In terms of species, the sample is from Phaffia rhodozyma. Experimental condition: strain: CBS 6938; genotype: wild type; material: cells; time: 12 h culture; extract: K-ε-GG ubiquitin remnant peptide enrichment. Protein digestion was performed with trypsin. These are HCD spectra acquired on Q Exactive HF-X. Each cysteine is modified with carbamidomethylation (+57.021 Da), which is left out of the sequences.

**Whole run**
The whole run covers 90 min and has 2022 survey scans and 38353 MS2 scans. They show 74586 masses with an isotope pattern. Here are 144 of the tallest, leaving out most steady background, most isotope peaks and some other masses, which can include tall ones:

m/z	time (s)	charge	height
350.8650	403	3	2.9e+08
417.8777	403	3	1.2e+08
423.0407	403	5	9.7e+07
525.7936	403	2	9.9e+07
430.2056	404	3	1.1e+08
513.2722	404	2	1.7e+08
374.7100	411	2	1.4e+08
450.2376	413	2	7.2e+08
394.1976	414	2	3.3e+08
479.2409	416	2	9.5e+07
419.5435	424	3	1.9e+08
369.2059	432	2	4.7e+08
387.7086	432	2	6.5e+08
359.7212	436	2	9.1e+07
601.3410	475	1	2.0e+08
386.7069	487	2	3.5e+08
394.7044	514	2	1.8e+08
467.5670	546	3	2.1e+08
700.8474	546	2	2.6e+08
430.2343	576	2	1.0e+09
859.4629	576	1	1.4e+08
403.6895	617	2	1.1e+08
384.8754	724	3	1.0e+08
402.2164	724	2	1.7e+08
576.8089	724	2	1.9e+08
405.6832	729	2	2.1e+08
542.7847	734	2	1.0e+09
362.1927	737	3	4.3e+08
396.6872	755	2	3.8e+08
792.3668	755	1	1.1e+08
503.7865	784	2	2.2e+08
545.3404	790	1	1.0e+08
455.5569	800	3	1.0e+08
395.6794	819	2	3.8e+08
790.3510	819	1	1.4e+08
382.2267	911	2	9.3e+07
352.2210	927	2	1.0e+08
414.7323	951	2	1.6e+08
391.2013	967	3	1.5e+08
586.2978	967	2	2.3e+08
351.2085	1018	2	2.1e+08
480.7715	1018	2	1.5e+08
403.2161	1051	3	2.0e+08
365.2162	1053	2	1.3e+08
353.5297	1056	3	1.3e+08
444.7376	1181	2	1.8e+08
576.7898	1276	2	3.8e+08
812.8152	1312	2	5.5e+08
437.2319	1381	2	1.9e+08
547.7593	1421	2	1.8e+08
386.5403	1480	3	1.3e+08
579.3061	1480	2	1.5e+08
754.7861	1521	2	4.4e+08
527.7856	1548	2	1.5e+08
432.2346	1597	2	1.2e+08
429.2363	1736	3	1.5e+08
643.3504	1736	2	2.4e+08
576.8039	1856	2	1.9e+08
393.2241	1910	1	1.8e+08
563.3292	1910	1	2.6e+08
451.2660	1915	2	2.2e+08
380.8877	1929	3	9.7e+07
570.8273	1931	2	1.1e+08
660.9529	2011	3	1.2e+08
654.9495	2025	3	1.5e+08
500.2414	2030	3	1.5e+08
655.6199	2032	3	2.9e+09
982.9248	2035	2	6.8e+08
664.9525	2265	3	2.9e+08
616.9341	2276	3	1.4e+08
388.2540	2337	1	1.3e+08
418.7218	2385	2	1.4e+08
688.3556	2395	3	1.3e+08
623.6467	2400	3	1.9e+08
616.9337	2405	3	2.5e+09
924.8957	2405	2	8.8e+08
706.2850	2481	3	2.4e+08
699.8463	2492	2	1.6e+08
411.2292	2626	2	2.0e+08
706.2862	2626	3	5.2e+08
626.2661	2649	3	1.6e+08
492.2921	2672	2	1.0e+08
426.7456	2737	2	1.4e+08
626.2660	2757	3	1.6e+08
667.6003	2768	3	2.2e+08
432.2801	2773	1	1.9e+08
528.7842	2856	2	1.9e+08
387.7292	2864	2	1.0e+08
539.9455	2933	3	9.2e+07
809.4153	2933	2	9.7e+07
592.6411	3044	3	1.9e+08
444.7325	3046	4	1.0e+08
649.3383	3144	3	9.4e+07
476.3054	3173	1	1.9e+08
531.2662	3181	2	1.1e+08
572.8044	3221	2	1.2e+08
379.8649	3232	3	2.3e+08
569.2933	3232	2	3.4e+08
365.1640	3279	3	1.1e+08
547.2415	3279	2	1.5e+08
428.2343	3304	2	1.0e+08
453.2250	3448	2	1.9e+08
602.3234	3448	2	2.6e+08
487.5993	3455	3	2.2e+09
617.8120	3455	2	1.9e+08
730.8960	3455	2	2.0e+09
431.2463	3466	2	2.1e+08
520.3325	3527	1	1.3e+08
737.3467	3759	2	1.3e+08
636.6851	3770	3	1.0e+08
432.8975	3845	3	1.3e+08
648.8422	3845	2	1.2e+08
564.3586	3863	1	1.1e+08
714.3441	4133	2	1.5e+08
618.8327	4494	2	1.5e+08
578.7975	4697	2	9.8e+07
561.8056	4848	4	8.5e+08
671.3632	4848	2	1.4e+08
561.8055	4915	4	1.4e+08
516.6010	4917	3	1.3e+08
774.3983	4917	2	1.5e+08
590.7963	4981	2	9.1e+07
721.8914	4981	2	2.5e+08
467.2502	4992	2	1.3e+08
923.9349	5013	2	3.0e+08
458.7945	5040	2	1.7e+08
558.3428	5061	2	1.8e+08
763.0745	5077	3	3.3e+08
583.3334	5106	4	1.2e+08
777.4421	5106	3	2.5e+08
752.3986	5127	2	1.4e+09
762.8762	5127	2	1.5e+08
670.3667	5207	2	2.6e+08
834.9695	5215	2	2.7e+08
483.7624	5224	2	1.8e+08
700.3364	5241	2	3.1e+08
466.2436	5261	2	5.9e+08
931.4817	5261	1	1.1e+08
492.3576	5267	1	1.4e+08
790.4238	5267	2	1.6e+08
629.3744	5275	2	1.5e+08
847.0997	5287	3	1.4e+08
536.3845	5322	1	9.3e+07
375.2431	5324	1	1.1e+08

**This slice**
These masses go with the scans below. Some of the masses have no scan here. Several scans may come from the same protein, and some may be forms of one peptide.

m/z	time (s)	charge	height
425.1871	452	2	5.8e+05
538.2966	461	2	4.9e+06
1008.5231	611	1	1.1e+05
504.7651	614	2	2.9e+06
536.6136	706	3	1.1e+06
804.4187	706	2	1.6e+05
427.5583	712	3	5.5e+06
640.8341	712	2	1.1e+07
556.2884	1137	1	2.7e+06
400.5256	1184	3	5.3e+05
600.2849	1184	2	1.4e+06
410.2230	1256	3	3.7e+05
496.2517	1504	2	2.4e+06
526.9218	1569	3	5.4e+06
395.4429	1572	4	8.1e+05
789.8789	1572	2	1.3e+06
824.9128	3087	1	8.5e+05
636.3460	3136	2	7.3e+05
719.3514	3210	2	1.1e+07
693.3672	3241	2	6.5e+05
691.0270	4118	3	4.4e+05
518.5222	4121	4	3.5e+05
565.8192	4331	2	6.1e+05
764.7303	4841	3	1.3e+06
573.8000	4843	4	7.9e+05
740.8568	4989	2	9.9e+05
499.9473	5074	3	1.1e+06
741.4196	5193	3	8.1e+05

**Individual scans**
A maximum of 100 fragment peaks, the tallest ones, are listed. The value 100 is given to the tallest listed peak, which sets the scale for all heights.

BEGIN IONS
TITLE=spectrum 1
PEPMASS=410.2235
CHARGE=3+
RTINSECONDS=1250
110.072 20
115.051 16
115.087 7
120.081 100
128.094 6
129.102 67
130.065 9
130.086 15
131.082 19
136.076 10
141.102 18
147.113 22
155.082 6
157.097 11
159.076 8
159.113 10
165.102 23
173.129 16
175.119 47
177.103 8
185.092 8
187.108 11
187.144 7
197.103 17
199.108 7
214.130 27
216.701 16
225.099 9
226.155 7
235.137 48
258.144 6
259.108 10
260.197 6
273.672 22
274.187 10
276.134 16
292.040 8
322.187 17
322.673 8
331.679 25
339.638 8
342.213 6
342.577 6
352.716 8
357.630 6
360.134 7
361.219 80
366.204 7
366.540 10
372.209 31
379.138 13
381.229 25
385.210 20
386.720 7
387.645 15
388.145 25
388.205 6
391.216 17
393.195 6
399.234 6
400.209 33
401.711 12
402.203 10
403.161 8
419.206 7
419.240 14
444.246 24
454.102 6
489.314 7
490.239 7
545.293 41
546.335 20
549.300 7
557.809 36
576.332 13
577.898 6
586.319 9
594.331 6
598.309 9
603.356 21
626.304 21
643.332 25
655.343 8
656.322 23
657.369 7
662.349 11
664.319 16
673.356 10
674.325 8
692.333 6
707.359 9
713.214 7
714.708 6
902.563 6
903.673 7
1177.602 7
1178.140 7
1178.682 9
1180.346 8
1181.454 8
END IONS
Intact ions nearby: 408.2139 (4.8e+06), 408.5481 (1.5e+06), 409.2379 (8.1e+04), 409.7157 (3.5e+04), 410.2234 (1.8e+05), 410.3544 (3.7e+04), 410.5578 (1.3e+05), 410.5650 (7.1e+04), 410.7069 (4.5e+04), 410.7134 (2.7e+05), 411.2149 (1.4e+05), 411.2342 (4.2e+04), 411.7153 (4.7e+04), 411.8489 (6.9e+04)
Top hit: GRWPEK[GG]SVR [99%]
Source protein: 60s ribosomal protein l17 l23 (A0A0F7SFQ5, Phaffia rhodozyma)
Identified fragments:
* 175.119 = y1
* 197.103 = b2-NH3
* 214.130 = b2
* 274.187 = y2
* 361.219 = y3
* 391.216 = y8 3+
* 400.209 = b3
* 586.319 = y8 2+
* 598.309 = a5
* 603.356 = y4
* 626.304 = b5

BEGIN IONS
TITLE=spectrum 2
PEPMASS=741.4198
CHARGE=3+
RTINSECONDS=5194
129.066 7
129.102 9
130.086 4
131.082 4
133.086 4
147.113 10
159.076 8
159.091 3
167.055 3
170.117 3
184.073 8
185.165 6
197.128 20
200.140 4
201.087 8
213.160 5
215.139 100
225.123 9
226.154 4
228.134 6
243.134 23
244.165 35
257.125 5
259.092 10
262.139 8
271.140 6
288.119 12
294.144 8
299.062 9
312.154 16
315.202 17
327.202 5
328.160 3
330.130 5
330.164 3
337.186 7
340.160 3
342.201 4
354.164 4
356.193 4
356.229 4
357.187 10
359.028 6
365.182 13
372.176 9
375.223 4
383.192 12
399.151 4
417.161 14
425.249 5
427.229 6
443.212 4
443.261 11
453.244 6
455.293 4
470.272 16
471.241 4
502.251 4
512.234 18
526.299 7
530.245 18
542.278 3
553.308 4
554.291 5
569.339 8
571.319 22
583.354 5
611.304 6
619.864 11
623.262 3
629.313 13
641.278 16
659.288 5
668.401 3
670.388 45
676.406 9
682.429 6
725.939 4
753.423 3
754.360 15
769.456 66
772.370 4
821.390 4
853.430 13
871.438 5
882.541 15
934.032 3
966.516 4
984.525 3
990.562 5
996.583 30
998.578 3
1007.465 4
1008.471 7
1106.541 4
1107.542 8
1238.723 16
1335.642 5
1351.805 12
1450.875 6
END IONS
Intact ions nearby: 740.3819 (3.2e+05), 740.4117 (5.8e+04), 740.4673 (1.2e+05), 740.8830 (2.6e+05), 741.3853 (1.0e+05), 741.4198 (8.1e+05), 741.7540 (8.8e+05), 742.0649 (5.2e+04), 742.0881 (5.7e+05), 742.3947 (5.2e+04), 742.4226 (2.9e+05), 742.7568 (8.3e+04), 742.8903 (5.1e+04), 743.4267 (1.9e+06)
Top hit: EISAEELVIK[GG]NIVVQQAPK [99%]
Source protein: 60s ribosomal protein l17 l23 (A0A0F7SFQ5, Phaffia rhodozyma)
Identified fragments:
* 129.102 = y1-H2O
* 130.086 = y1-NH3
* 131.082 = internal-SA-CO
* 147.113 = y1
* 159.076 = internal-SA
* 185.165 = internal-LV-CO
* 200.140 = internal-NI-CO
* 201.087 = internal-AE
* 213.160 = internal-LV
* 215.139 = a2
* 225.123 = b2-H2O
* 226.154 = y2-H2O
* 228.134 = internal-NI
* 243.134 = b2
* 244.165 = y2
* 257.125 = internal-QQ
* 259.092 = internal-EE
* 288.119 = internal-SAE
* 312.154 = b3-H2O
* 315.202 = y3
* 327.202 = internal-NIV
* 328.160 = internal-QQA
* 330.130 = internal-AEE
* 330.164 = b3
* 342.201 = internal-ELV
* 354.164 = internal-EEL-H2O
* 356.193 = internal-VQQ
* 356.229 = internal-IK[GG]
* 357.187 = internal-K[GG]N
* 372.176 = internal-EEL
* 383.192 = b4-H2O
* 417.161 = internal-SAEE
* 425.249 = y4-H2O
* 427.229 = internal-VQQA
* 443.212 = internal-AEEL
* 443.261 = y4
* 470.272 = internal-IK[GG]N
* 471.241 = internal-EELV
* 502.251 = a5
* 512.234 = b5-H2O
* 530.245 = b5
* 554.291 = y5-NH3
* 569.339 = internal-VIK[GG]N
* 571.319 = y5
* 583.354 = internal-IK[GG]NI
* 619.864 = y10 2+
* 641.278 = b6-H2O
* 659.288 = b6
* 670.388 = y6
* 676.406 = y11 2+
* 725.939 = y12 2+
* 754.360 = b7-H2O
* 769.456 = y7
* 772.370 = b7
* 853.430 = b8-H2O
* 871.438 = b8
* 882.541 = y8
* 966.516 = b9-H2O
* 984.525 = b9
* 990.562 = y17 2+
* 996.583 = y9
* 1238.723 = y10
* 1351.805 = y11
* 1450.875 = y12

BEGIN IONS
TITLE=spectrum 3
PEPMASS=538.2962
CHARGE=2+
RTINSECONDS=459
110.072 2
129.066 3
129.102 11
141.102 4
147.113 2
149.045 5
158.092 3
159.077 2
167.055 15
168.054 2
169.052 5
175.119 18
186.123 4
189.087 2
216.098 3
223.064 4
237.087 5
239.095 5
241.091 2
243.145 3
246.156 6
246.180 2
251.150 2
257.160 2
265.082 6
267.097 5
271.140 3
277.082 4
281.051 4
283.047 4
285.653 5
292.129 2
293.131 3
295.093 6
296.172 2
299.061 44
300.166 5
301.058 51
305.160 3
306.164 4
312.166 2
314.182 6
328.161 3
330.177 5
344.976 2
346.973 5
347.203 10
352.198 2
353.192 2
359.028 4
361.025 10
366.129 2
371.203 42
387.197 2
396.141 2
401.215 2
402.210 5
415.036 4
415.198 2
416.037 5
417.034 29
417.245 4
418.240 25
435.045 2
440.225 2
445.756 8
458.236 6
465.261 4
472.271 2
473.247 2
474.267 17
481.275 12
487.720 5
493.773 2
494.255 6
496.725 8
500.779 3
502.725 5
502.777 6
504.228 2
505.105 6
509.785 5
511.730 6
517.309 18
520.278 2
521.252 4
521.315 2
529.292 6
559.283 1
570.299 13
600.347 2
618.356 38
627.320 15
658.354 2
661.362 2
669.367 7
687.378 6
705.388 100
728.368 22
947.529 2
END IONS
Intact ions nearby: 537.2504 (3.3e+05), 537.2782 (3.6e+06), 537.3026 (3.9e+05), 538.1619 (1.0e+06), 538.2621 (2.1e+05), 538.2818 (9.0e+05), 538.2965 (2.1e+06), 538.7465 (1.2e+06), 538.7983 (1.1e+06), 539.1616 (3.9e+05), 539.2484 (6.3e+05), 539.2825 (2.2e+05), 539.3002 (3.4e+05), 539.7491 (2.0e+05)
Top hit: AGK[GG]STVATAR [99%]
Source protein: 60s ribosomal protein l17 l23 (A0A0F7SFQ5, Phaffia rhodozyma)
Identified fragments:
* 129.066 = b2
* 158.092 = y1-NH3
* 175.119 = y1
* 189.087 = internal-ST
* 246.156 = y2
* 271.140 = b5-H2O 2+
* 300.166 = internal-GK[GG]
* 330.177 = y3-NH3
* 347.203 = y3
* 371.203 = b3
* 387.197 = internal-GK[GG]S
* 401.215 = y4-NH3
* 418.240 = y4
* 440.225 = b4-H2O
* 458.236 = b4
* 465.261 = y8-H2O 2+
* 474.267 = y8 2+
* 493.773 = y9-H2O 2+
* 502.777 = y9 2+
* 517.309 = y5
* 529.292 = precursor-H2O 2+
* 559.283 = b5
* 600.347 = y6-H2O
* 618.356 = y6
* 658.354 = b6
* 687.378 = y7-H2O
* 705.388 = y7
* 947.529 = y8

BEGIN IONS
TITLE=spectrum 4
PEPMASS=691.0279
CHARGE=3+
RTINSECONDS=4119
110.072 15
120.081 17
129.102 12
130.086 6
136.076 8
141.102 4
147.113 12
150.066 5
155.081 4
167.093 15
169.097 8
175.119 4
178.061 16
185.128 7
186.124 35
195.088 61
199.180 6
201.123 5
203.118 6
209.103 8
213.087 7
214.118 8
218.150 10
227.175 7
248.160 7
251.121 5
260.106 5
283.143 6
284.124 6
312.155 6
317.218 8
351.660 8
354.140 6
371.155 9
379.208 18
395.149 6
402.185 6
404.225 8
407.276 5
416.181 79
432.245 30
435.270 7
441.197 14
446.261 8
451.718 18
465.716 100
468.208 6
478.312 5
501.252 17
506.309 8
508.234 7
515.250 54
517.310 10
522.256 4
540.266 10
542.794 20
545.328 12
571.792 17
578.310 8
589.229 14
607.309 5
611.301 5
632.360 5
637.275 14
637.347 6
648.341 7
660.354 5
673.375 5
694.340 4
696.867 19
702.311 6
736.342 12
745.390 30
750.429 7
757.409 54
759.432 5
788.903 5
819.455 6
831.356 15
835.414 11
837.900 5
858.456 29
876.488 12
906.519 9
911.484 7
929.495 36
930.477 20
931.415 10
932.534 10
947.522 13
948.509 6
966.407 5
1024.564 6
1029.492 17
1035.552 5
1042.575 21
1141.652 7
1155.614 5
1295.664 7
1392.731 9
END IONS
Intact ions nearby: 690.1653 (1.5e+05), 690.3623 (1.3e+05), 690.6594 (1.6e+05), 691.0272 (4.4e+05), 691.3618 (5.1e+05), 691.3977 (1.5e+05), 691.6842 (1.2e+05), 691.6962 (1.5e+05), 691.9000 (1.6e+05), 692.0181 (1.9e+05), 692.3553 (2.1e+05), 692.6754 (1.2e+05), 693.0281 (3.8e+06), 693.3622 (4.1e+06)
Top hit: GHPCHIEVVLATPDVEVAK [99%]
Source protein: 60s ribosomal protein l17 l23 (A0A0F7SFQ5, Phaffia rhodozyma)
Identified fragments:
* 110.072 = Imm-H
* 129.102 = y1-H2O
* 130.086 = y1-NH3
* 147.113 = y1
* 167.093 = a2
* 185.128 = internal-LA
* 195.088 = b2
* 201.123 = y2-NH3
* 213.087 = internal-PD
* 218.150 = y2
* 312.155 = internal-PDV
* 317.218 = y3
* 351.660 = b6 2+
* 379.208 = y7 2+
* 395.149 = internal-HPC
* 416.181 = b7 2+
* 441.197 = internal-PDVE
* 446.261 = y4
* 465.716 = b8 2+
* 508.234 = internal-PCHI
* 515.250 = b9 2+
* 540.266 = internal-PDVEV
* 545.328 = y5
* 571.792 = b10 2+
* 589.229 = b5
* 607.309 = b11 2+
* 611.301 = internal-PDVEVA
* 637.275 = internal-PCHIE
* 660.354 = y6
* 702.311 = b6
* 736.342 = internal-PCHIEV
* 757.409 = y7
* 831.356 = b7
* 858.456 = y8
* 911.484 = y9-H2O
* 929.495 = y9
* 930.477 = y17-NH3 2+
* 1024.564 = y10-H2O
* 1029.492 = b9
* 1042.575 = y10
* 1141.652 = y11

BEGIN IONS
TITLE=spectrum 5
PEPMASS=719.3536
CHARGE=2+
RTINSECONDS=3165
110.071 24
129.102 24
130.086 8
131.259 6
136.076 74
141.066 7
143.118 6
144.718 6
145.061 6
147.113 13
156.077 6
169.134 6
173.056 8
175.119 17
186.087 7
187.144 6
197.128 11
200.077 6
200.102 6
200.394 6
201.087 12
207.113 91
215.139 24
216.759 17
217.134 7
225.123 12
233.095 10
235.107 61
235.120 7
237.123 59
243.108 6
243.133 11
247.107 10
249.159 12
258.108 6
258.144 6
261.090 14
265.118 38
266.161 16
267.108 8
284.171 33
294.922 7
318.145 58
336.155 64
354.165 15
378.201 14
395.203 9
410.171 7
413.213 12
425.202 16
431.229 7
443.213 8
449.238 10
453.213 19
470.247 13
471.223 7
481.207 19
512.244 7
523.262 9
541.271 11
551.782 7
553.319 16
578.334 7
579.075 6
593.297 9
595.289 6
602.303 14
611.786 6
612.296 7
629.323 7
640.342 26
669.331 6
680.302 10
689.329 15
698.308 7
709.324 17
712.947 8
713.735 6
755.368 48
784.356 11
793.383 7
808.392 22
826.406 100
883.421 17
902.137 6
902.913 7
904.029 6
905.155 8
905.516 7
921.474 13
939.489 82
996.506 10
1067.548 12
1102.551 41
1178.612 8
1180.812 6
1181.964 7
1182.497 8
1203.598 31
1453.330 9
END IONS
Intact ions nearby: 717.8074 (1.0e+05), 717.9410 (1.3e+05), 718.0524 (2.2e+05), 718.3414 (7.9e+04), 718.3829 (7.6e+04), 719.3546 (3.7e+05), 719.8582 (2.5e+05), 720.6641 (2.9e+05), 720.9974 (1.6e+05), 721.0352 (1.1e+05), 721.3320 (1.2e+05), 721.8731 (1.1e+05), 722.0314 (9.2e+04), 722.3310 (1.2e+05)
Top hit: AYTYLADVQEHK [99%]
Source protein: 60s ribosomal protein l17 l23 (A0A0F7SFQ5, Phaffia rhodozyma)
Identified fragments:
* 110.071 = Imm-H
* 129.102 = y1-H2O
* 130.086 = y1-NH3
* 136.076 = Imm-Y
* 147.113 = y1
* 207.113 = a2
* 235.107 = b2
* 237.123 = internal-YT-CO
* 247.107 = internal-YT-H2O
* 258.108 = internal-QE
* 265.118 = internal-YT
* 266.161 = y2-H2O
* 267.108 = internal-EH
* 284.171 = y2
* 318.145 = b3-H2O
* 336.155 = b3
* 378.201 = internal-TYL
* 395.203 = y3-H2O
* 413.213 = y3
* 449.238 = internal-TYLA
* 470.247 = y8 2+
* 481.207 = b4-H2O
* 523.262 = y4-H2O
* 541.271 = y4
* 551.782 = y9 2+
* 593.297 = y10-H2O 2+
* 602.303 = y10 2+
* 612.296 = b5
* 640.342 = y5
* 755.368 = y6
* 808.392 = y7-H2O
* 826.406 = y7
* 921.474 = y8-H2O
* 939.489 = y8
* 1102.551 = y9
* 1203.598 = y10

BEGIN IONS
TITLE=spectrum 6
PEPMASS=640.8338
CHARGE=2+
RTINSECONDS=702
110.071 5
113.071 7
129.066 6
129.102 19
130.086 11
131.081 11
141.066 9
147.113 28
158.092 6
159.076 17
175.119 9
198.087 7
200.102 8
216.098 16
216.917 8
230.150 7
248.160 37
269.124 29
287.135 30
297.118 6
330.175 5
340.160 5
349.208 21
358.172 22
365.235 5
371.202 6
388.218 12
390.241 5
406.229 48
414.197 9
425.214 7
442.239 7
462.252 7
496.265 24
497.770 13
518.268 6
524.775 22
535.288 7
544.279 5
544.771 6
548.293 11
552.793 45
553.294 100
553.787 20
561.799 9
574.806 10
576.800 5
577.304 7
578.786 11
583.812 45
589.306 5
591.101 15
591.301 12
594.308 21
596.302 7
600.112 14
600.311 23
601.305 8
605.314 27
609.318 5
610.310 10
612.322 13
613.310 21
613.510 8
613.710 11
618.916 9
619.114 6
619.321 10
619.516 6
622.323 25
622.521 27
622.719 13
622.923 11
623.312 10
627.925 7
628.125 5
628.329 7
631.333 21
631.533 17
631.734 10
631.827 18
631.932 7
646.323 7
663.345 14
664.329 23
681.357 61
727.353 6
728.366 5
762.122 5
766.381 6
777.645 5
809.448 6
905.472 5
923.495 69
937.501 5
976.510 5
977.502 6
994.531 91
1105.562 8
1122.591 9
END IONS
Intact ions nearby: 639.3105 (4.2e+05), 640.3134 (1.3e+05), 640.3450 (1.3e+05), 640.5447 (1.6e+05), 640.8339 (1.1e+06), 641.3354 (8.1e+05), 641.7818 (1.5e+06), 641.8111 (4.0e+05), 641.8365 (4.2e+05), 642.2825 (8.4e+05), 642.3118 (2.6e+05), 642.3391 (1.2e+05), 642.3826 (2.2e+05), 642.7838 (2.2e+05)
Top hit: ASQAK[GG]QFGTTK [99%]
Source protein: 60s ribosomal protein l17 l23 (A0A0F7SFQ5, Phaffia rhodozyma)
Identified fragments:
* 129.102 = y1-H2O
* 130.086 = y1-NH3
* 131.081 = a2
* 141.066 = b2-H2O
* 147.113 = y1
* 159.076 = b2
* 198.087 = internal-SQ-H2O
* 200.102 = internal-QA
* 216.098 = internal-SQ
* 230.150 = y2-H2O
* 248.160 = y2
* 269.124 = b3-H2O
* 287.135 = b3
* 330.175 = a4
* 340.160 = b4-H2O
* 349.208 = y3
* 358.172 = b4
* 371.202 = internal-K[GG]Q
* 388.218 = y4-H2O
* 406.229 = y4
* 442.239 = internal-QAK[GG]
* 462.252 = y7 2+
* 497.770 = y8 2+
* 518.268 = internal-K[GG]QF
* 535.288 = y5-H2O
* 552.793 = y9-H2O 2+
* 553.294 = y5
* 561.799 = y9 2+
* 589.306 = internal-AK[GG]QF
* 600.311 = b5
* 605.314 = y10 2+
* 631.827 = precursor-H2O 2+
* 663.345 = y6-H2O
* 664.329 = y6-NH3
* 681.357 = y6
* 728.366 = b6
* 923.495 = y7
* 977.502 = y8-NH3
* 994.531 = y8
* 1105.562 = y9-NH3
* 1122.591 = y9

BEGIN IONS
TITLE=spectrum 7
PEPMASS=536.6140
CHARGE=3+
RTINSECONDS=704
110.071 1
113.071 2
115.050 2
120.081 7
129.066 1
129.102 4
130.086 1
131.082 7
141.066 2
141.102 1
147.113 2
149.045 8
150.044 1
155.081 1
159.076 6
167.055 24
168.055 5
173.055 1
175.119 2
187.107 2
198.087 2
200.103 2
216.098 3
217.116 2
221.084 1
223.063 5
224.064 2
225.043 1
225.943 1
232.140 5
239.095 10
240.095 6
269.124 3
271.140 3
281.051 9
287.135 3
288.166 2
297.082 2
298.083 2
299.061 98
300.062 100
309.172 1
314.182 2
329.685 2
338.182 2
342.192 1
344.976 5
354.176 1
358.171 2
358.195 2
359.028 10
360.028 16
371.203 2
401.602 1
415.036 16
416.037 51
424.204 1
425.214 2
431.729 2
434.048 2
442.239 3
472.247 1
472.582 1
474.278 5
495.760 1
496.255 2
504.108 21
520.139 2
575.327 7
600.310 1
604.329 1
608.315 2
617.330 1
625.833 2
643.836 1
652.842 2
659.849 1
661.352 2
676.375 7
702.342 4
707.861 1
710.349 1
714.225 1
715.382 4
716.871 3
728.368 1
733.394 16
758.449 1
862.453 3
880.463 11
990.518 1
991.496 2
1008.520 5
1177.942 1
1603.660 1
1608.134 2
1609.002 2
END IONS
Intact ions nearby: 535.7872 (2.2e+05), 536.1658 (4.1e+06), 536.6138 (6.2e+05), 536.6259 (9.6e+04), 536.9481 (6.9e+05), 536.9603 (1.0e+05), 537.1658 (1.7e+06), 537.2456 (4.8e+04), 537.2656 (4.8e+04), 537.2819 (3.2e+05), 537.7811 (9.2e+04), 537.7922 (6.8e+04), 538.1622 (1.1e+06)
Against scan 6, the neutral mass is about 327.17 Da heavier. The peaks in common include scan 6's b2, b3, b4, b5 and b6. Moved by the same mass: that scan's y1 to 474.278 (y3 here), y2 to 575.327 (y4 here), y3 to 676.375 (y5 here), y4 to 733.394 (y6 here), y5 to 880.463 (y7 here).
Top hit: ASQAK[GG]QFGTTK[GG]GR [90%]
Source protein: 60s ribosomal protein l17 l23 (A0A0F7SFQ5, Phaffia rhodozyma)
Identified fragments:
* 120.081 = Imm-F
* 131.082 = a2
* 141.066 = b2-H2O
* 159.076 = b2
* 175.119 = y1
* 232.140 = y2
* 269.124 = b3-H2O
* 287.135 = b3
* 288.166 = y4 2+
* 329.685 = y5-H2O 2+
* 358.171 = b4
* 358.195 = y6-H2O 2+
* 431.729 = y7-H2O 2+
* 442.239 = internal-QAK[GG]
* 474.278 = y3
* 495.760 = y8-H2O 2+
* 496.255 = y8-NH3 2+
* 575.327 = y4
* 600.310 = b5
* 625.833 = y9 2+
* 652.842 = y10-NH3 2+
* 661.352 = y10 2+
* 676.375 = y5
* 715.382 = y6-H2O
* 716.871 = y11-NH3 2+
* 728.368 = b6
* 733.394 = y6
* 862.453 = y7-H2O
* 880.463 = y7
* 990.518 = y8-H2O
* 991.496 = y8-NH3
* 1008.520 = y8

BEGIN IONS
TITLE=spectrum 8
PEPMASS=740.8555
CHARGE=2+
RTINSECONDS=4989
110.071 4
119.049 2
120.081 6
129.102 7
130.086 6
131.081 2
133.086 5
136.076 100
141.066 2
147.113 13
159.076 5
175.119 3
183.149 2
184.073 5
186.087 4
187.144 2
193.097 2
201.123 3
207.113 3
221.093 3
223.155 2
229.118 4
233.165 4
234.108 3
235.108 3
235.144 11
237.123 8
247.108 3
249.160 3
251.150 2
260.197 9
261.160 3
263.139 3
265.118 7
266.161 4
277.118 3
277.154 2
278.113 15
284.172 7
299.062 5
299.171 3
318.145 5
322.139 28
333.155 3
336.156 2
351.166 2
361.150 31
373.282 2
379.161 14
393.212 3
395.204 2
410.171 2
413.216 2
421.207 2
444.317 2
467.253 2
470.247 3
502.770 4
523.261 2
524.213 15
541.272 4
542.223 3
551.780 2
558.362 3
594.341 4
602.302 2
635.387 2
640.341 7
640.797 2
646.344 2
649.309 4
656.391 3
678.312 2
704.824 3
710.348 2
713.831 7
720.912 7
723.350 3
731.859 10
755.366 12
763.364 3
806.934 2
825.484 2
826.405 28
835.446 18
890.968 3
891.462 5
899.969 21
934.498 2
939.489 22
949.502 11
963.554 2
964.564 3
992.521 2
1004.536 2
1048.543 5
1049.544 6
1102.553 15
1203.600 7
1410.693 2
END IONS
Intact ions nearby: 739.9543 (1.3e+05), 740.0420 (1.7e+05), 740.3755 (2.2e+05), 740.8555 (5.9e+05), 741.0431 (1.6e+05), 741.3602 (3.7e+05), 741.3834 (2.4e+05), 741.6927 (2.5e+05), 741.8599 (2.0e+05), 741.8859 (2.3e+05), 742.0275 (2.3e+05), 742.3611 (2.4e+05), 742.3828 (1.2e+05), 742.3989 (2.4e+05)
Compared with scan 5, the neutral mass is about 43.00 Da heavier. Recurring here: scan 5's y6, y7, y8, y8 2+, y9, y9 2+, y10 and y10 2+. Moved by the same mass: that scan's b2 to 278.113, b3 to 379.161.
Top hit: [Carbamyl]-AYTYLADVQEHK [85%]
Source protein: 60s ribosomal protein l17 l23 (A0A0F7SFQ5, Phaffia rhodozyma)
Identified fragments:
* 110.071 = Imm-H
* 129.102 = y1-H2O
* 130.086 = y1-NH3
* 136.076 = Imm-Y
* 147.113 = y1
* 237.123 = internal-YT-CO
* 247.108 = internal-YT-H2O
* 249.160 = internal-YL-CO
* 265.118 = internal-YT
* 266.161 = y2-H2O
* 277.154 = internal-YL
* 278.113 = b2
* 284.172 = y2
* 351.166 = a3
* 361.150 = b3-H2O
* 379.161 = b3
* 395.204 = y3-H2O
* 413.216 = y3
* 470.247 = y8 2+
* 523.261 = y4-H2O
* 524.213 = b4-H2O
* 541.272 = y4
* 542.223 = b4
* 551.780 = y9 2+
* 602.302 = y10 2+
* 640.341 = y5
* 755.366 = y6
* 826.405 = y7
* 939.489 = y8
* 1102.553 = y9
* 1203.600 = y10

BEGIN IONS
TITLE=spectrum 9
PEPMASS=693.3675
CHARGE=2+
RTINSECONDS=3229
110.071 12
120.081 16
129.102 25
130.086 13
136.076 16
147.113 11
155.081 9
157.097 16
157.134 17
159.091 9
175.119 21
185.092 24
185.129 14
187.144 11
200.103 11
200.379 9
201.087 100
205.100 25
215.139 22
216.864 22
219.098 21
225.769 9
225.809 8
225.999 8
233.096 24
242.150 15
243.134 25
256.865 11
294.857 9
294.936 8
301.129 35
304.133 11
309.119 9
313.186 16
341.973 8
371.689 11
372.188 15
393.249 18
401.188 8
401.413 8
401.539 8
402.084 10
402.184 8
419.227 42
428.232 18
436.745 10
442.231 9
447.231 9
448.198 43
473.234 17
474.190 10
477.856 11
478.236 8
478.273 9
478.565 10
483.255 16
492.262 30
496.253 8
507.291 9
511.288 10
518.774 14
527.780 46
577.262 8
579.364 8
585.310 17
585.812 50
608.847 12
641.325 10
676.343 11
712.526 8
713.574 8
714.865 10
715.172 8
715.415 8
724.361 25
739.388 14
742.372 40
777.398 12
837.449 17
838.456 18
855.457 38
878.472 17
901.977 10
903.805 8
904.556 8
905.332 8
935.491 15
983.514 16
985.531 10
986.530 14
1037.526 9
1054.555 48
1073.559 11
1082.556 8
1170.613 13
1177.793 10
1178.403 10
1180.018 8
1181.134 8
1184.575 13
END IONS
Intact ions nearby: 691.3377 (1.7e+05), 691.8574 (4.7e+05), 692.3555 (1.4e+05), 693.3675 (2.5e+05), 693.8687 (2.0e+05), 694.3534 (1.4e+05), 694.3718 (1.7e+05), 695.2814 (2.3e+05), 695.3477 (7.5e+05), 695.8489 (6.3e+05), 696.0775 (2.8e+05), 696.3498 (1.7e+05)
Top hit: K[GG]ETPATIQAIEA [99%]
Source protein: 60s ribosomal protein l17 l23 (A0A0F7SFQ5, Phaffia rhodozyma)
Identified fragments:
* 201.087 = y2-H2O
* 219.098 = y2
* 313.186 = internal-IQA
* 371.689 = b6 2+
* 372.188 = b2
* 419.227 = b7-H2O 2+
* 428.232 = b7 2+
* 442.231 = internal-QAIE
* 473.234 = b3
* 483.255 = b8-H2O 2+
* 492.262 = b8 2+
* 511.288 = internal-PATIQ
* 518.774 = b9-H2O 2+
* 527.780 = b9 2+
* 641.325 = b5
* 724.361 = b6-H2O
* 742.372 = b6
* 837.449 = b7-H2O
* 838.456 = b7-H2O iso1
* 855.457 = b7
* 983.514 = b8
* 1037.526 = b9-NH3
* 1054.555 = b9

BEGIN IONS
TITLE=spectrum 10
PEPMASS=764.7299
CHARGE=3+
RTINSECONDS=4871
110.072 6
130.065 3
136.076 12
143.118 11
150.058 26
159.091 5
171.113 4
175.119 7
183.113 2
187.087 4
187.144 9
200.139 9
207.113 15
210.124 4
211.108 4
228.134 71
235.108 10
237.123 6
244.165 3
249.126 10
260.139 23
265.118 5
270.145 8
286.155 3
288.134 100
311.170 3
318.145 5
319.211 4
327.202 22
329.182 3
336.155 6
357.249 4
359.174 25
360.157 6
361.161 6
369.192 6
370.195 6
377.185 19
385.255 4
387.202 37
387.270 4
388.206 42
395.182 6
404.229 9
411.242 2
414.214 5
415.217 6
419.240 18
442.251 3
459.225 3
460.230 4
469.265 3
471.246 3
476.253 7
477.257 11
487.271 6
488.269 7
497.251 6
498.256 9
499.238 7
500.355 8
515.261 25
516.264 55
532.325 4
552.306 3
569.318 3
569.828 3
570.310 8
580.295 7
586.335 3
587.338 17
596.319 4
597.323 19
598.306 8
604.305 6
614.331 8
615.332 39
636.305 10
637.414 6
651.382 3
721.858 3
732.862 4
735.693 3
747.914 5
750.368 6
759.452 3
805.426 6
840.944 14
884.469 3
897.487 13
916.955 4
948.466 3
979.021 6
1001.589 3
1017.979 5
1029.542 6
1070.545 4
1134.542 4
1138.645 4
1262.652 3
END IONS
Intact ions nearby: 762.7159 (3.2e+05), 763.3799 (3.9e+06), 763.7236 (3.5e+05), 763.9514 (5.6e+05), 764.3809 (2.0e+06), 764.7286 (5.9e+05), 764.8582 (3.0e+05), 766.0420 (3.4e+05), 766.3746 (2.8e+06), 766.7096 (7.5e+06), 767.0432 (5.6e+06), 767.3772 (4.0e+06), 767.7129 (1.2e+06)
Relative to scan 5, the neutral mass is about 854.48 Da heavier. Recurring here: scan 5's b2 and b3. Moved by the same mass, divided by the ion's charge: that scan's y1 to 1001.589 (y7 here), y2 to 1138.645 (y8 here), y8 2+ to 897.487 (y14 2+ here), y9 2+ to 979.021 (y15 2+ here), y10 2+ to 1029.542 (y16 2+ here).
Top hit: AYTYLADVQEHK[GG]QVIPFR [90%]
Source protein: 60s ribosomal protein l17 l23 (A0A0F7SFQ5, Phaffia rhodozyma)
Identified fragments:
* 110.072 = Imm-H
* 136.076 = Imm-Y
* 175.119 = y1
* 207.113 = a2
* 210.124 = y3 2+
* 235.108 = b2
* 318.145 = b3-H2O
* 336.155 = b3
* 419.240 = y3
* 532.325 = y4
* 569.828 = y8 2+
* 747.914 = y11 2+
* 759.452 = y6
* 805.426 = y12 2+
* 840.944 = y13 2+
* 897.487 = y14 2+
* 979.021 = y15 2+
* 1001.589 = y7
* 1029.542 = y16 2+
* 1138.645 = y8

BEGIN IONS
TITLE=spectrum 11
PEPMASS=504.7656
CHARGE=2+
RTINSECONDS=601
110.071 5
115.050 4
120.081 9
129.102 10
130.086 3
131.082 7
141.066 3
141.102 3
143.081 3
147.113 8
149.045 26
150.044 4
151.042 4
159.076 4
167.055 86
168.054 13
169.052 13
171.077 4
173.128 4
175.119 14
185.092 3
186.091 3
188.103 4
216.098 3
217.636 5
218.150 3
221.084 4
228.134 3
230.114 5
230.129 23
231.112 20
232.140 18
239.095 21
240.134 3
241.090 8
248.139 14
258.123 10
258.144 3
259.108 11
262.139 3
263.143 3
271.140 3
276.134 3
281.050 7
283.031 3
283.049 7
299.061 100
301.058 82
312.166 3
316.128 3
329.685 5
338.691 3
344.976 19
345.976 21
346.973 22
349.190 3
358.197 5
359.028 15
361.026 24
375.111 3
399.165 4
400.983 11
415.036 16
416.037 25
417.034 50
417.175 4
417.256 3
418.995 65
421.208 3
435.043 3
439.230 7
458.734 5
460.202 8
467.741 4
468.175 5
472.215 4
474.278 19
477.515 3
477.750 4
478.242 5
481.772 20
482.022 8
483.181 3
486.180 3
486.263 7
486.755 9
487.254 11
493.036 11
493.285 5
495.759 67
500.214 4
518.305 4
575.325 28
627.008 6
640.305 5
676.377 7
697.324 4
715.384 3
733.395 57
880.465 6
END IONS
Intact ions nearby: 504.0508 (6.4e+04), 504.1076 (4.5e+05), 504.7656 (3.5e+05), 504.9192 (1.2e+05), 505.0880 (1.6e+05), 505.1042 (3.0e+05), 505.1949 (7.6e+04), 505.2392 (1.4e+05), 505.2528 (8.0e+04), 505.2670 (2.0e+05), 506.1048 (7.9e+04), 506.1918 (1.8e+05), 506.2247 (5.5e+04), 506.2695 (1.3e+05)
Compared with scan 7, the neutral mass is about 599.30 Da lighter. Shared peaks include scan 7's y1, y2, y3, y4, y5, y6 and y7.
Top hit: QFGTTK[GG]GR [99%]
Source protein: 60s ribosomal protein l17 l23 (A0A0F7SFQ5, Phaffia rhodozyma)
Identified fragments:
* 120.081 = Imm-F
* 175.119 = y1
* 232.140 = y2
* 248.139 = a2
* 258.123 = b2-H2O
* 259.108 = b2-NH3
* 276.134 = b2
* 316.128 = b3-NH3
* 329.685 = y5-H2O 2+
* 338.691 = y5 2+
* 358.197 = y6-H2O 2+
* 417.175 = b4-NH3
* 474.278 = y3
* 495.759 = precursor-H2O 2+
* 575.325 = y4
* 676.377 = y5
* 715.384 = y6-H2O
* 733.395 = y6
* 880.465 = y7

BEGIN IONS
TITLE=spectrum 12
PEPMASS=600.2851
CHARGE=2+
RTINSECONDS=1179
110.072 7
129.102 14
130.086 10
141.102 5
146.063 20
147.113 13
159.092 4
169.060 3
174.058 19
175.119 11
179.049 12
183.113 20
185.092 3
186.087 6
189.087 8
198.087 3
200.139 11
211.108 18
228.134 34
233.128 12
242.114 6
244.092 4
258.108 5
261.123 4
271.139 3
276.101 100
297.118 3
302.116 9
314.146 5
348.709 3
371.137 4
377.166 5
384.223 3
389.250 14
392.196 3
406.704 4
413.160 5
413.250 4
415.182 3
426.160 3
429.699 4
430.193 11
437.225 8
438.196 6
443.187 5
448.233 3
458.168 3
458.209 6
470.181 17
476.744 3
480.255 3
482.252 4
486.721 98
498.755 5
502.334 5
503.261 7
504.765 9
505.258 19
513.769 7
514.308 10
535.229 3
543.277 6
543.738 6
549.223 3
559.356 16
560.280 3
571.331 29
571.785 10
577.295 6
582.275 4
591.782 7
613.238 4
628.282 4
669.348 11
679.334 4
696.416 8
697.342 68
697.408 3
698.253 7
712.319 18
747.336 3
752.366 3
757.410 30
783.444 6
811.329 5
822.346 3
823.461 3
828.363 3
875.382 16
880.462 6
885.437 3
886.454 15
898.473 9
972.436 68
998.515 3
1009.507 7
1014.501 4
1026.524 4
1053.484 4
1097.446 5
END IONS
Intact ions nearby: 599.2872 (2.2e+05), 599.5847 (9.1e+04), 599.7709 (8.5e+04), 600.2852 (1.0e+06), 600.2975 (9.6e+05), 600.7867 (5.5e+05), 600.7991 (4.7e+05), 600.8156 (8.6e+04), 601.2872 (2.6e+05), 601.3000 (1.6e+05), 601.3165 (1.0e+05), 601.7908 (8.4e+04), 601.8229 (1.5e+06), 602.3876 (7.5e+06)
Top hit: INPYK[GG]GHPC [99%]
Source protein: 60s ribosomal protein l17 l23 (A0A0F7SFQ5, Phaffia rhodozyma)
Identified fragments:
* 110.072 = Imm-H
* 179.049 = y1
* 200.139 = a2
* 211.108 = b2-NH3
* 228.134 = b2
* 276.101 = y2
* 413.160 = y3
* 437.225 = internal-K[GG]GH
* 438.196 = y6 2+
* 470.181 = y4
* 486.721 = y7 2+
* 503.261 = internal-PYK[GG]
* 535.229 = y8-NH3 2+
* 543.738 = y8 2+
* 560.280 = internal-PYK[GG]G
* 697.342 = internal-PYK[GG]GH
* 712.319 = y5
* 875.382 = y6
* 972.436 = y7

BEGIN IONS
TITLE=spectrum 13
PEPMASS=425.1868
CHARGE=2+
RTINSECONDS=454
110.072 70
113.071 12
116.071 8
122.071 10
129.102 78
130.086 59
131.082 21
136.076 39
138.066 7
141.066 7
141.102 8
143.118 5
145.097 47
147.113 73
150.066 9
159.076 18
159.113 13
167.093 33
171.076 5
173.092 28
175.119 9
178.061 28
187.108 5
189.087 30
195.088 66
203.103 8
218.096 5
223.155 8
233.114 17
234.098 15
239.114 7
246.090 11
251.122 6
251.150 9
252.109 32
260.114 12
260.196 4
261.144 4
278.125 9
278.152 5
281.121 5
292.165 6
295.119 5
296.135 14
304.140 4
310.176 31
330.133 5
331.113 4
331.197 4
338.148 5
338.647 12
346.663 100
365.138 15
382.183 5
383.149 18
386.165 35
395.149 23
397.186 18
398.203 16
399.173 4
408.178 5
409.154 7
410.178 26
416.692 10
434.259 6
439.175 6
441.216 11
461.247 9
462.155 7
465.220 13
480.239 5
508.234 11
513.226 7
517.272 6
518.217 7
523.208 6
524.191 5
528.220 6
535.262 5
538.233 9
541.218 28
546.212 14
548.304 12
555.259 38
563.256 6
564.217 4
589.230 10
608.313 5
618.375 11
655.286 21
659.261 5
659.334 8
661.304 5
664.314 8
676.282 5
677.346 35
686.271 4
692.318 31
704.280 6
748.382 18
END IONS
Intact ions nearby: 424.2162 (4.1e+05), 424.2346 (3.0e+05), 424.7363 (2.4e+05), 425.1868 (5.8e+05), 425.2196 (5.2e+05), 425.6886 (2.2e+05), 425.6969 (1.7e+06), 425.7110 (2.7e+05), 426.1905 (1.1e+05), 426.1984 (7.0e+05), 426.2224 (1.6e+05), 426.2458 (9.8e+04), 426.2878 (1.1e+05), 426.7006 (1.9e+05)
Top hit: unknown

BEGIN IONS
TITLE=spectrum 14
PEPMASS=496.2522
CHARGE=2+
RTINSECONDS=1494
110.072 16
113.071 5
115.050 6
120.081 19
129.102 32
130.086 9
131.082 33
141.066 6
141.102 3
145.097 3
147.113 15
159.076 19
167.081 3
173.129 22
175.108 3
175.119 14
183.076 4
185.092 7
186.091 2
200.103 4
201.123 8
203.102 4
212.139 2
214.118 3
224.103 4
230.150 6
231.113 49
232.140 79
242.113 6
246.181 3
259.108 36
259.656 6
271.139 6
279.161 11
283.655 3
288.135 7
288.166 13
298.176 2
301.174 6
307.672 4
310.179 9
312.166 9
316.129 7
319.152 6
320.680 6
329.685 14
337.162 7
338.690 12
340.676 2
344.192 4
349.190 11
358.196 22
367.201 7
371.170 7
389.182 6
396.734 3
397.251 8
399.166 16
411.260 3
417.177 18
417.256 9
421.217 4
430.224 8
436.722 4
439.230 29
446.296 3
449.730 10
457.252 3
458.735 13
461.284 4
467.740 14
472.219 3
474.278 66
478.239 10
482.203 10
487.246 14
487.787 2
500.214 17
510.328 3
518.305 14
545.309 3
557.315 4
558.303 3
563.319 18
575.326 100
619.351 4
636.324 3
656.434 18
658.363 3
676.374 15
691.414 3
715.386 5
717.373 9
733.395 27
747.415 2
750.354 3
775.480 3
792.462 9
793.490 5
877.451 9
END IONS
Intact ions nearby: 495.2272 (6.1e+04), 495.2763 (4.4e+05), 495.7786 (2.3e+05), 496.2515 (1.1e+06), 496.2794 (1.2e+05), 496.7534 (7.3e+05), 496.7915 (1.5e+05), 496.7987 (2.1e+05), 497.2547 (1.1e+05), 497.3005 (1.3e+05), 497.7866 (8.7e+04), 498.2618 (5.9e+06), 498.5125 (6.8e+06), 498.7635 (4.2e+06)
Relative to scan 11, the neutral mass is about 17.03 Da lighter. Shared peaks include that scan's y1, y2, y3, y4, y5, y5 2+ and y6. Shifted by that mass: that scan's b2 to 259.108.
Top hit: [Gln->pyro-Glu]-QFGTTK[GG]GR [99%]
Source protein: 60s ribosomal protein l17 l23 (A0A0F7SFQ5, Phaffia rhodozyma)
Identified fragments:
* 120.081 = Imm-F
* 131.082 = internal-GT-CO
* 141.066 = internal-GT-H2O
* 159.076 = internal-GT
* 175.108 = internal-TT-CO
* 175.119 = y1
* 185.092 = internal-TT-H2O
* 203.102 = internal-TT
* 231.113 = a2
* 232.140 = y2
* 259.108 = b2
* 279.161 = y4-H2O 2+
* 288.135 = a3
* 288.166 = y4 2+
* 316.129 = b3
* 329.685 = y5-H2O 2+
* 338.690 = y5 2+
* 344.192 = internal-TK[GG]
* 358.196 = y6-H2O 2+
* 367.201 = y6 2+
* 389.182 = a4
* 399.166 = b4-H2O
* 417.177 = b4
* 457.252 = y3-NH3
* 474.278 = y3
* 487.246 = precursor-H2O 2+
* 500.214 = b5-H2O
* 557.315 = y4-H2O
* 558.303 = y4-NH3
* 575.326 = y4
* 658.363 = y5-H2O
* 676.374 = y5
* 715.386 = y6-H2O
* 733.395 = y6
Likely co-fragmented peptide: AQHPISIVK/2 at m/z 496.80, with y1 147.113, b2 200.103, y2 246.181, b3 337.162, y4 446.296, y6 656.434, b7 747.415, y7 793.490

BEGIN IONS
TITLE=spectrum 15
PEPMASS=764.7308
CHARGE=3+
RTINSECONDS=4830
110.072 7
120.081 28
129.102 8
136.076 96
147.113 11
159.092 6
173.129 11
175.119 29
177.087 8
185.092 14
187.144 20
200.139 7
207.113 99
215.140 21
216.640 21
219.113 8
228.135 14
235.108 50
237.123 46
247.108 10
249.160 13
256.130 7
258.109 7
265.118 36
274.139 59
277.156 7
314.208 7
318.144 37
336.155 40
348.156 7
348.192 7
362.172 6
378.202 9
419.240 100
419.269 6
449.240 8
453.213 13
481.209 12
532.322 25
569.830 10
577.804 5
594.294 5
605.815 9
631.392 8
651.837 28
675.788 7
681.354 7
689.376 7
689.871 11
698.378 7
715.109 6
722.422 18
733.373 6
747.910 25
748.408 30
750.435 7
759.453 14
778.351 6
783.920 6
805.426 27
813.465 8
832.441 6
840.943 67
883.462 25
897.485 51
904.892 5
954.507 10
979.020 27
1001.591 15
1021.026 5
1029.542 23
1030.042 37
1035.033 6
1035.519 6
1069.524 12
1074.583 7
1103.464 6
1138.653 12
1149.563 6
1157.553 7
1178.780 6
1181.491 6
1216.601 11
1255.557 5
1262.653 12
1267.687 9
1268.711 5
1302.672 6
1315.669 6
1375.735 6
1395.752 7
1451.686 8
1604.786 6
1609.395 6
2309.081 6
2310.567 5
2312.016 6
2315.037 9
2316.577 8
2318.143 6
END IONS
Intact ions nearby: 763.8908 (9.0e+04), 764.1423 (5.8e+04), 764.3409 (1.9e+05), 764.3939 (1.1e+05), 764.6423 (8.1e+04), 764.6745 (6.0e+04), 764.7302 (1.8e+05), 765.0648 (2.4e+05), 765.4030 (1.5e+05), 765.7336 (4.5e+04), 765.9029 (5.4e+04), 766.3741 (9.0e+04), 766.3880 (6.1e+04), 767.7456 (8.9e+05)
Same precursor as scan 10. Recurring here: scan 10's y8, y8 2+, y11 2+, y12 2+, y13 2+, y14 2+, y15 2+ and y16 2+.
Top hit: AYTYLADVQEHK[GG]QVIPFR [99%]
Source protein: 60s ribosomal protein l17 l23 (A0A0F7SFQ5, Phaffia rhodozyma)
Identified fragments:
* 110.072 = Imm-H
* 120.081 = Imm-F
* 136.076 = Imm-Y
* 175.119 = y1
* 200.139 = internal-VQ-CO
* 207.113 = a2
* 228.135 = internal-VQ
* 235.108 = b2
* 237.123 = internal-YT-CO
* 247.108 = internal-YT-H2O
* 249.160 = internal-YL-CO
* 258.109 = internal-QE
* 265.118 = internal-YT
* 277.156 = internal-YL
* 318.144 = b3-H2O
* 336.155 = b3
* 348.192 = internal-YLA
* 378.202 = internal-TYL
* 419.240 = y3
* 449.240 = internal-TYLA
* 481.209 = b4-H2O
* 532.322 = y4
* 569.830 = y8 2+
* 594.294 = b5-H2O
* 631.392 = y5
* 689.376 = y10-H2O 2+
* 689.871 = y10-NH3 2+
* 698.378 = y10 2+
* 747.910 = y11 2+
* 748.408 = y11 2+ iso1
* 759.453 = y6
* 805.426 = y12 2+
* 840.943 = y13 2+
* 897.485 = y14 2+
* 979.020 = y15 2+
* 1001.591 = y7
* 1021.026 = y16-NH3 2+
* 1029.542 = y16 2+
* 1030.042 = y16 2+ iso1
* 1138.653 = y8
* 1267.687 = y9
* 1395.752 = y10
Likely co-fragmented peptide: TLVFDAPDTNPIAR/2 at m/z 765.40, with b2 215.140, b3 314.208, y8 883.462, y9 954.507, y10 1069.524, y11 1216.601, y12 1315.669

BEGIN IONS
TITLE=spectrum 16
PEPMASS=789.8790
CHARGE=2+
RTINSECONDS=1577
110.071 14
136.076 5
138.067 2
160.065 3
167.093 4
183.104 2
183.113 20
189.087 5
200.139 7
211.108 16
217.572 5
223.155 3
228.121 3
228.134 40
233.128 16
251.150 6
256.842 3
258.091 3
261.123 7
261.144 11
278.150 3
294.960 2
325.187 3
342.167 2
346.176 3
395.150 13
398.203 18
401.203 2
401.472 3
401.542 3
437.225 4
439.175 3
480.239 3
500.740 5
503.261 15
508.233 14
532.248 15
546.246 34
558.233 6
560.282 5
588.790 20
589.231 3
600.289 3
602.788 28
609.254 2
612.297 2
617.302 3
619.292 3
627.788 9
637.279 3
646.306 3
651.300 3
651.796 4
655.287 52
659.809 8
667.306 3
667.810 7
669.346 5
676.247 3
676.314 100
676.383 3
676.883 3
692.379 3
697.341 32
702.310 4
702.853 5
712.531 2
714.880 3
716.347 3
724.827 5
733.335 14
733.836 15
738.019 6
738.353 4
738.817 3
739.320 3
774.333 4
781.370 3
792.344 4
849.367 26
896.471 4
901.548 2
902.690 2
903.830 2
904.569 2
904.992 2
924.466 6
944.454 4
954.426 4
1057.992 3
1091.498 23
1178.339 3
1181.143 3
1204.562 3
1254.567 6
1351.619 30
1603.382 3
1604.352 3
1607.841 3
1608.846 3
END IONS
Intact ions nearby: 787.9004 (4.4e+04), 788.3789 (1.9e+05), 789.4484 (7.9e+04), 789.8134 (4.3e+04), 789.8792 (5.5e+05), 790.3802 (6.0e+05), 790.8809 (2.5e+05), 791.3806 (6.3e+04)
Compared with scan 12, the neutral mass is about 379.19 Da heavier. Shared peaks include scan 12's b2. Shifted by that mass: scan 12's y1 to 558.233 (y4 here), y2 to 655.287 (y5 here), y3 to 792.344 (y6 here), y4 to 849.367 (y7 here), y5 to 1091.498 (y8 here).
Top hit: INPYK[GG]GHPCHIE [99%]
Source protein: 60s ribosomal protein l17 l23 (A0A0F7SFQ5, Phaffia rhodozyma)
Identified fragments:
* 110.071 = Imm-H
* 136.076 = Imm-Y
* 200.139 = a2
* 211.108 = b2-NH3
* 223.155 = internal-HI-CO
* 228.134 = b2
* 233.128 = internal-PY-CO
* 251.150 = internal-HI
* 258.091 = internal-PC
* 261.123 = internal-PY
* 261.144 = y2
* 325.187 = b3
* 395.150 = internal-HPC
* 398.203 = y3
* 437.225 = internal-K[GG]GH
* 503.261 = internal-PYK[GG]
* 508.233 = internal-PCHI
* 558.233 = y4
* 560.282 = internal-PYK[GG]G
* 600.289 = internal-YK[GG]GH
* 617.302 = internal-NPYK[GG]
* 627.788 = y9 2+
* 637.279 = y5-H2O
* 651.300 = b10-NH3 2+
* 651.796 = b10-NH3 2+ iso1
* 655.287 = y5
* 659.809 = b10 2+
* 667.306 = y10-H2O 2+
* 676.314 = y10 2+
* 697.341 = internal-PYK[GG]GH
* 716.347 = b11 2+
* 724.827 = y11-NH3 2+
* 733.335 = y11 2+
* 733.836 = y11 2+ iso1
* 774.333 = y6-H2O
* 781.370 = precursor-NH3 2+
* 792.344 = y6
* 849.367 = y7
* 896.471 = a7
* 924.466 = b7
* 1091.498 = y8
* 1254.567 = y9
* 1351.619 = y10

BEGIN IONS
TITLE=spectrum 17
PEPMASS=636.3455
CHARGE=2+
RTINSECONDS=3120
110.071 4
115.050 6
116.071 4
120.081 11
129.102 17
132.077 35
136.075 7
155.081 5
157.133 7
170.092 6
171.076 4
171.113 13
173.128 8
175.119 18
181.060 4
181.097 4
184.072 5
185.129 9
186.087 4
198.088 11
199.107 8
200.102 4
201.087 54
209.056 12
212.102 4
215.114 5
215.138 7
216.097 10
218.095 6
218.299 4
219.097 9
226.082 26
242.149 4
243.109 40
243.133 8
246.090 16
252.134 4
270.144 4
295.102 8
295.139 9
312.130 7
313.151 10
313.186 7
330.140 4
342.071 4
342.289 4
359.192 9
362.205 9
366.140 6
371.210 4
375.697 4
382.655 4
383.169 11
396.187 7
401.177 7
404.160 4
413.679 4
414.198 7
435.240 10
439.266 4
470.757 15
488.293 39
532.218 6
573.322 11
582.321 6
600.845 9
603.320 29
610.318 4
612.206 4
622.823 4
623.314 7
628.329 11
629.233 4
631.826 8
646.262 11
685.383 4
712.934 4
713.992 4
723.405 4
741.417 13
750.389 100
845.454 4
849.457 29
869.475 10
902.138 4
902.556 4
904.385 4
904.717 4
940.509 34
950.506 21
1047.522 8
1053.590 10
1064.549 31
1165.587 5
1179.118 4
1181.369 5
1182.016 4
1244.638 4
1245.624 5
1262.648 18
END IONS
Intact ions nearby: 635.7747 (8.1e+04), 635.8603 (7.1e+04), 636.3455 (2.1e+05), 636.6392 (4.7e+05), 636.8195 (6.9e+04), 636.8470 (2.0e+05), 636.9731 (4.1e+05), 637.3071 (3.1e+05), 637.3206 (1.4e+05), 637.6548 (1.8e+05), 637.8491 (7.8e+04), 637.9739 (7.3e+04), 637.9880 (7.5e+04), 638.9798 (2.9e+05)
Compared with scan 9, this peptide measures about 114.04 Da lighter. Shared peaks include that scan's y2. Moved by the same mass, divided by the ion's charge: scan 9's b3 to 359.192, b6 to 628.329, b7 to 741.417, b7 2+ to 371.210, b8 to 869.475.
Top hit: KETPATIQAIEA [99%]
Source protein: 60s ribosomal protein l17 l23 (A0A0F7SFQ5, Phaffia rhodozyma)
Identified fragments:
* 201.087 = y2-H2O
* 219.097 = y2
* 359.192 = b3
* 362.205 = b7-H2O 2+
* 371.210 = b7 2+
* 435.240 = b8 2+
* 470.757 = b9 2+
* 610.318 = b6-H2O
* 628.329 = b6
* 723.405 = b7-H2O
* 741.417 = b7
* 869.475 = b8
* 940.509 = b9
* 1053.590 = b10

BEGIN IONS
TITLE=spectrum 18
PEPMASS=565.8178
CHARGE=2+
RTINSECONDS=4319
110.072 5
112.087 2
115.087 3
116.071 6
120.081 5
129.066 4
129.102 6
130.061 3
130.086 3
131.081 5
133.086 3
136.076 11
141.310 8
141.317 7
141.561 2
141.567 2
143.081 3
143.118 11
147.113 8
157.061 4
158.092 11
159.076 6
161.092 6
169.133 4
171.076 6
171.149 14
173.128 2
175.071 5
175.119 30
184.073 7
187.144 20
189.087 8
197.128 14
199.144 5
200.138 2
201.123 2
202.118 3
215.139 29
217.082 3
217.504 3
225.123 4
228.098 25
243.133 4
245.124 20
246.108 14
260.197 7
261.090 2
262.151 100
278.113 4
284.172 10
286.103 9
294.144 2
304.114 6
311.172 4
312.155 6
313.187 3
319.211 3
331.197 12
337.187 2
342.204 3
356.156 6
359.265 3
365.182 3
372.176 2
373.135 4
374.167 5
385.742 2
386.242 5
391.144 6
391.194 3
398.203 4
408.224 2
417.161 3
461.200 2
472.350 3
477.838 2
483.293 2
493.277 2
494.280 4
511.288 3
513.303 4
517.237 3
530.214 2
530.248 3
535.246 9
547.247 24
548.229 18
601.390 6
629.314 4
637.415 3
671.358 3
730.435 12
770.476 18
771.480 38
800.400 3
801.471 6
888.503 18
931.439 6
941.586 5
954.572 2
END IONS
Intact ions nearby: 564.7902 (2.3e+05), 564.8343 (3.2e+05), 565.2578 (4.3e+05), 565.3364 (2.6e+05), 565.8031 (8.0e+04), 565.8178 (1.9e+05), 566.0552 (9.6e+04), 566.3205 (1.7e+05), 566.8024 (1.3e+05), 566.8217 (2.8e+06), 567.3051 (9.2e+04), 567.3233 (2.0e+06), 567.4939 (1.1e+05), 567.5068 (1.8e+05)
Relative to scan 2, this peptide measures about 1091.62 Da lighter. The peaks in common include that scan's b2, b5 and y1. Moved by the same mass: scan 2's y12 to 359.265 (y3 here).
Top hit: EISAEELVIK [90%]
Source protein: 60s ribosomal protein l17 l23 (A0A0F7SFQ5, Phaffia rhodozyma)
Identified fragments:
* 129.102 = y1-H2O
* 130.086 = y1-NH3
* 147.113 = y1
* 215.139 = a2
* 225.123 = b2-H2O
* 243.133 = b2
* 260.197 = y2
* 312.155 = b3-H2O
* 359.265 = y3
* 472.350 = y4
* 530.248 = b5
* 601.390 = y5
* 730.435 = y6
* 801.471 = y7
* 888.503 = y8

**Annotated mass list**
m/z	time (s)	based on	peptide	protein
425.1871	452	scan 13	unknown	-
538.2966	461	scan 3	AGK[GG]STVATAR	60s ribosomal protein l17 l23 (A0A0F7SFQ5)
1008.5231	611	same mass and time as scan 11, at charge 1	QFGTTK[GG]GR	60s ribosomal protein l17 l23 (A0A0F7SFQ5)
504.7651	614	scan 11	QFGTTK[GG]GR	60s ribosomal protein l17 l23 (A0A0F7SFQ5)
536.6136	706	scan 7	ASQAK[GG]QFGTTK[GG]GR	60s ribosomal protein l17 l23 (A0A0F7SFQ5)
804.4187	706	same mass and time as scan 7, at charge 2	ASQAK[GG]QFGTTK[GG]GR	60s ribosomal protein l17 l23 (A0A0F7SFQ5)
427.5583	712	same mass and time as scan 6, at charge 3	ASQAK[GG]QFGTTK	60s ribosomal protein l17 l23 (A0A0F7SFQ5)
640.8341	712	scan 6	ASQAK[GG]QFGTTK	60s ribosomal protein l17 l23 (A0A0F7SFQ5)
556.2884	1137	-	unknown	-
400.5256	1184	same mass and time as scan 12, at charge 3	INPYK[GG]GHPC	60s ribosomal protein l17 l23 (A0A0F7SFQ5)
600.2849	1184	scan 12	INPYK[GG]GHPC	60s ribosomal protein l17 l23 (A0A0F7SFQ5)
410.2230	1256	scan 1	GRWPEK[GG]SVR	60s ribosomal protein l17 l23 (A0A0F7SFQ5)
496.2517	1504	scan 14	[Gln->pyro-Glu]-QFGTTK[GG]GR	60s ribosomal protein l17 l23 (A0A0F7SFQ5)
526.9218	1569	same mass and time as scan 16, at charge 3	INPYK[GG]GHPCHIE	60s ribosomal protein l17 l23 (A0A0F7SFQ5)
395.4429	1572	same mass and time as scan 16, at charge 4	INPYK[GG]GHPCHIE	60s ribosomal protein l17 l23 (A0A0F7SFQ5)
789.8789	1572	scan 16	INPYK[GG]GHPCHIE	60s ribosomal protein l17 l23 (A0A0F7SFQ5)
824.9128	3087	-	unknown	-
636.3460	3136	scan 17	KETPATIQAIEA	60s ribosomal protein l17 l23 (A0A0F7SFQ5)
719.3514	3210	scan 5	AYTYLADVQEHK	60s ribosomal protein l17 l23 (A0A0F7SFQ5)
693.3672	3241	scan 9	K[GG]ETPATIQAIEA	60s ribosomal protein l17 l23 (A0A0F7SFQ5)
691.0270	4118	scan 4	GHPCHIEVVLATPDVEVAK	60s ribosomal protein l17 l23 (A0A0F7SFQ5)
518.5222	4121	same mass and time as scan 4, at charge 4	GHPCHIEVVLATPDVEVAK	60s ribosomal protein l17 l23 (A0A0F7SFQ5)
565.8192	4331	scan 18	EISAEELVIK	60s ribosomal protein l17 l23 (A0A0F7SFQ5)
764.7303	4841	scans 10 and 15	AYTYLADVQEHK[GG]QVIPFR	60s ribosomal protein l17 l23 (A0A0F7SFQ5)
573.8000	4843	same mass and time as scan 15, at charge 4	AYTYLADVQEHK[GG]QVIPFR	60s ribosomal protein l17 l23 (A0A0F7SFQ5)
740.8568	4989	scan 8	[Carbamyl]-AYTYLADVQEHK	60s ribosomal protein l17 l23 (A0A0F7SFQ5)
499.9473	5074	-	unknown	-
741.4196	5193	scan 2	EISAEELVIK[GG]NIVVQQAPK	60s ribosomal protein l17 l23 (A0A0F7SFQ5)

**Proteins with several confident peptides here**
- Scans 1, 2, 3, 4, 5, 6, 7, 8, 9, 10, 11, 12, 14, 15, 16, 17 and 18: 13 peptides of 60s ribosomal protein l17 l23 (A0A0F7SFQ5, Phaffia rhodozyma). These scans cover residues 277-294, 303-322, 339-357 and 369-414 of its 414 residues.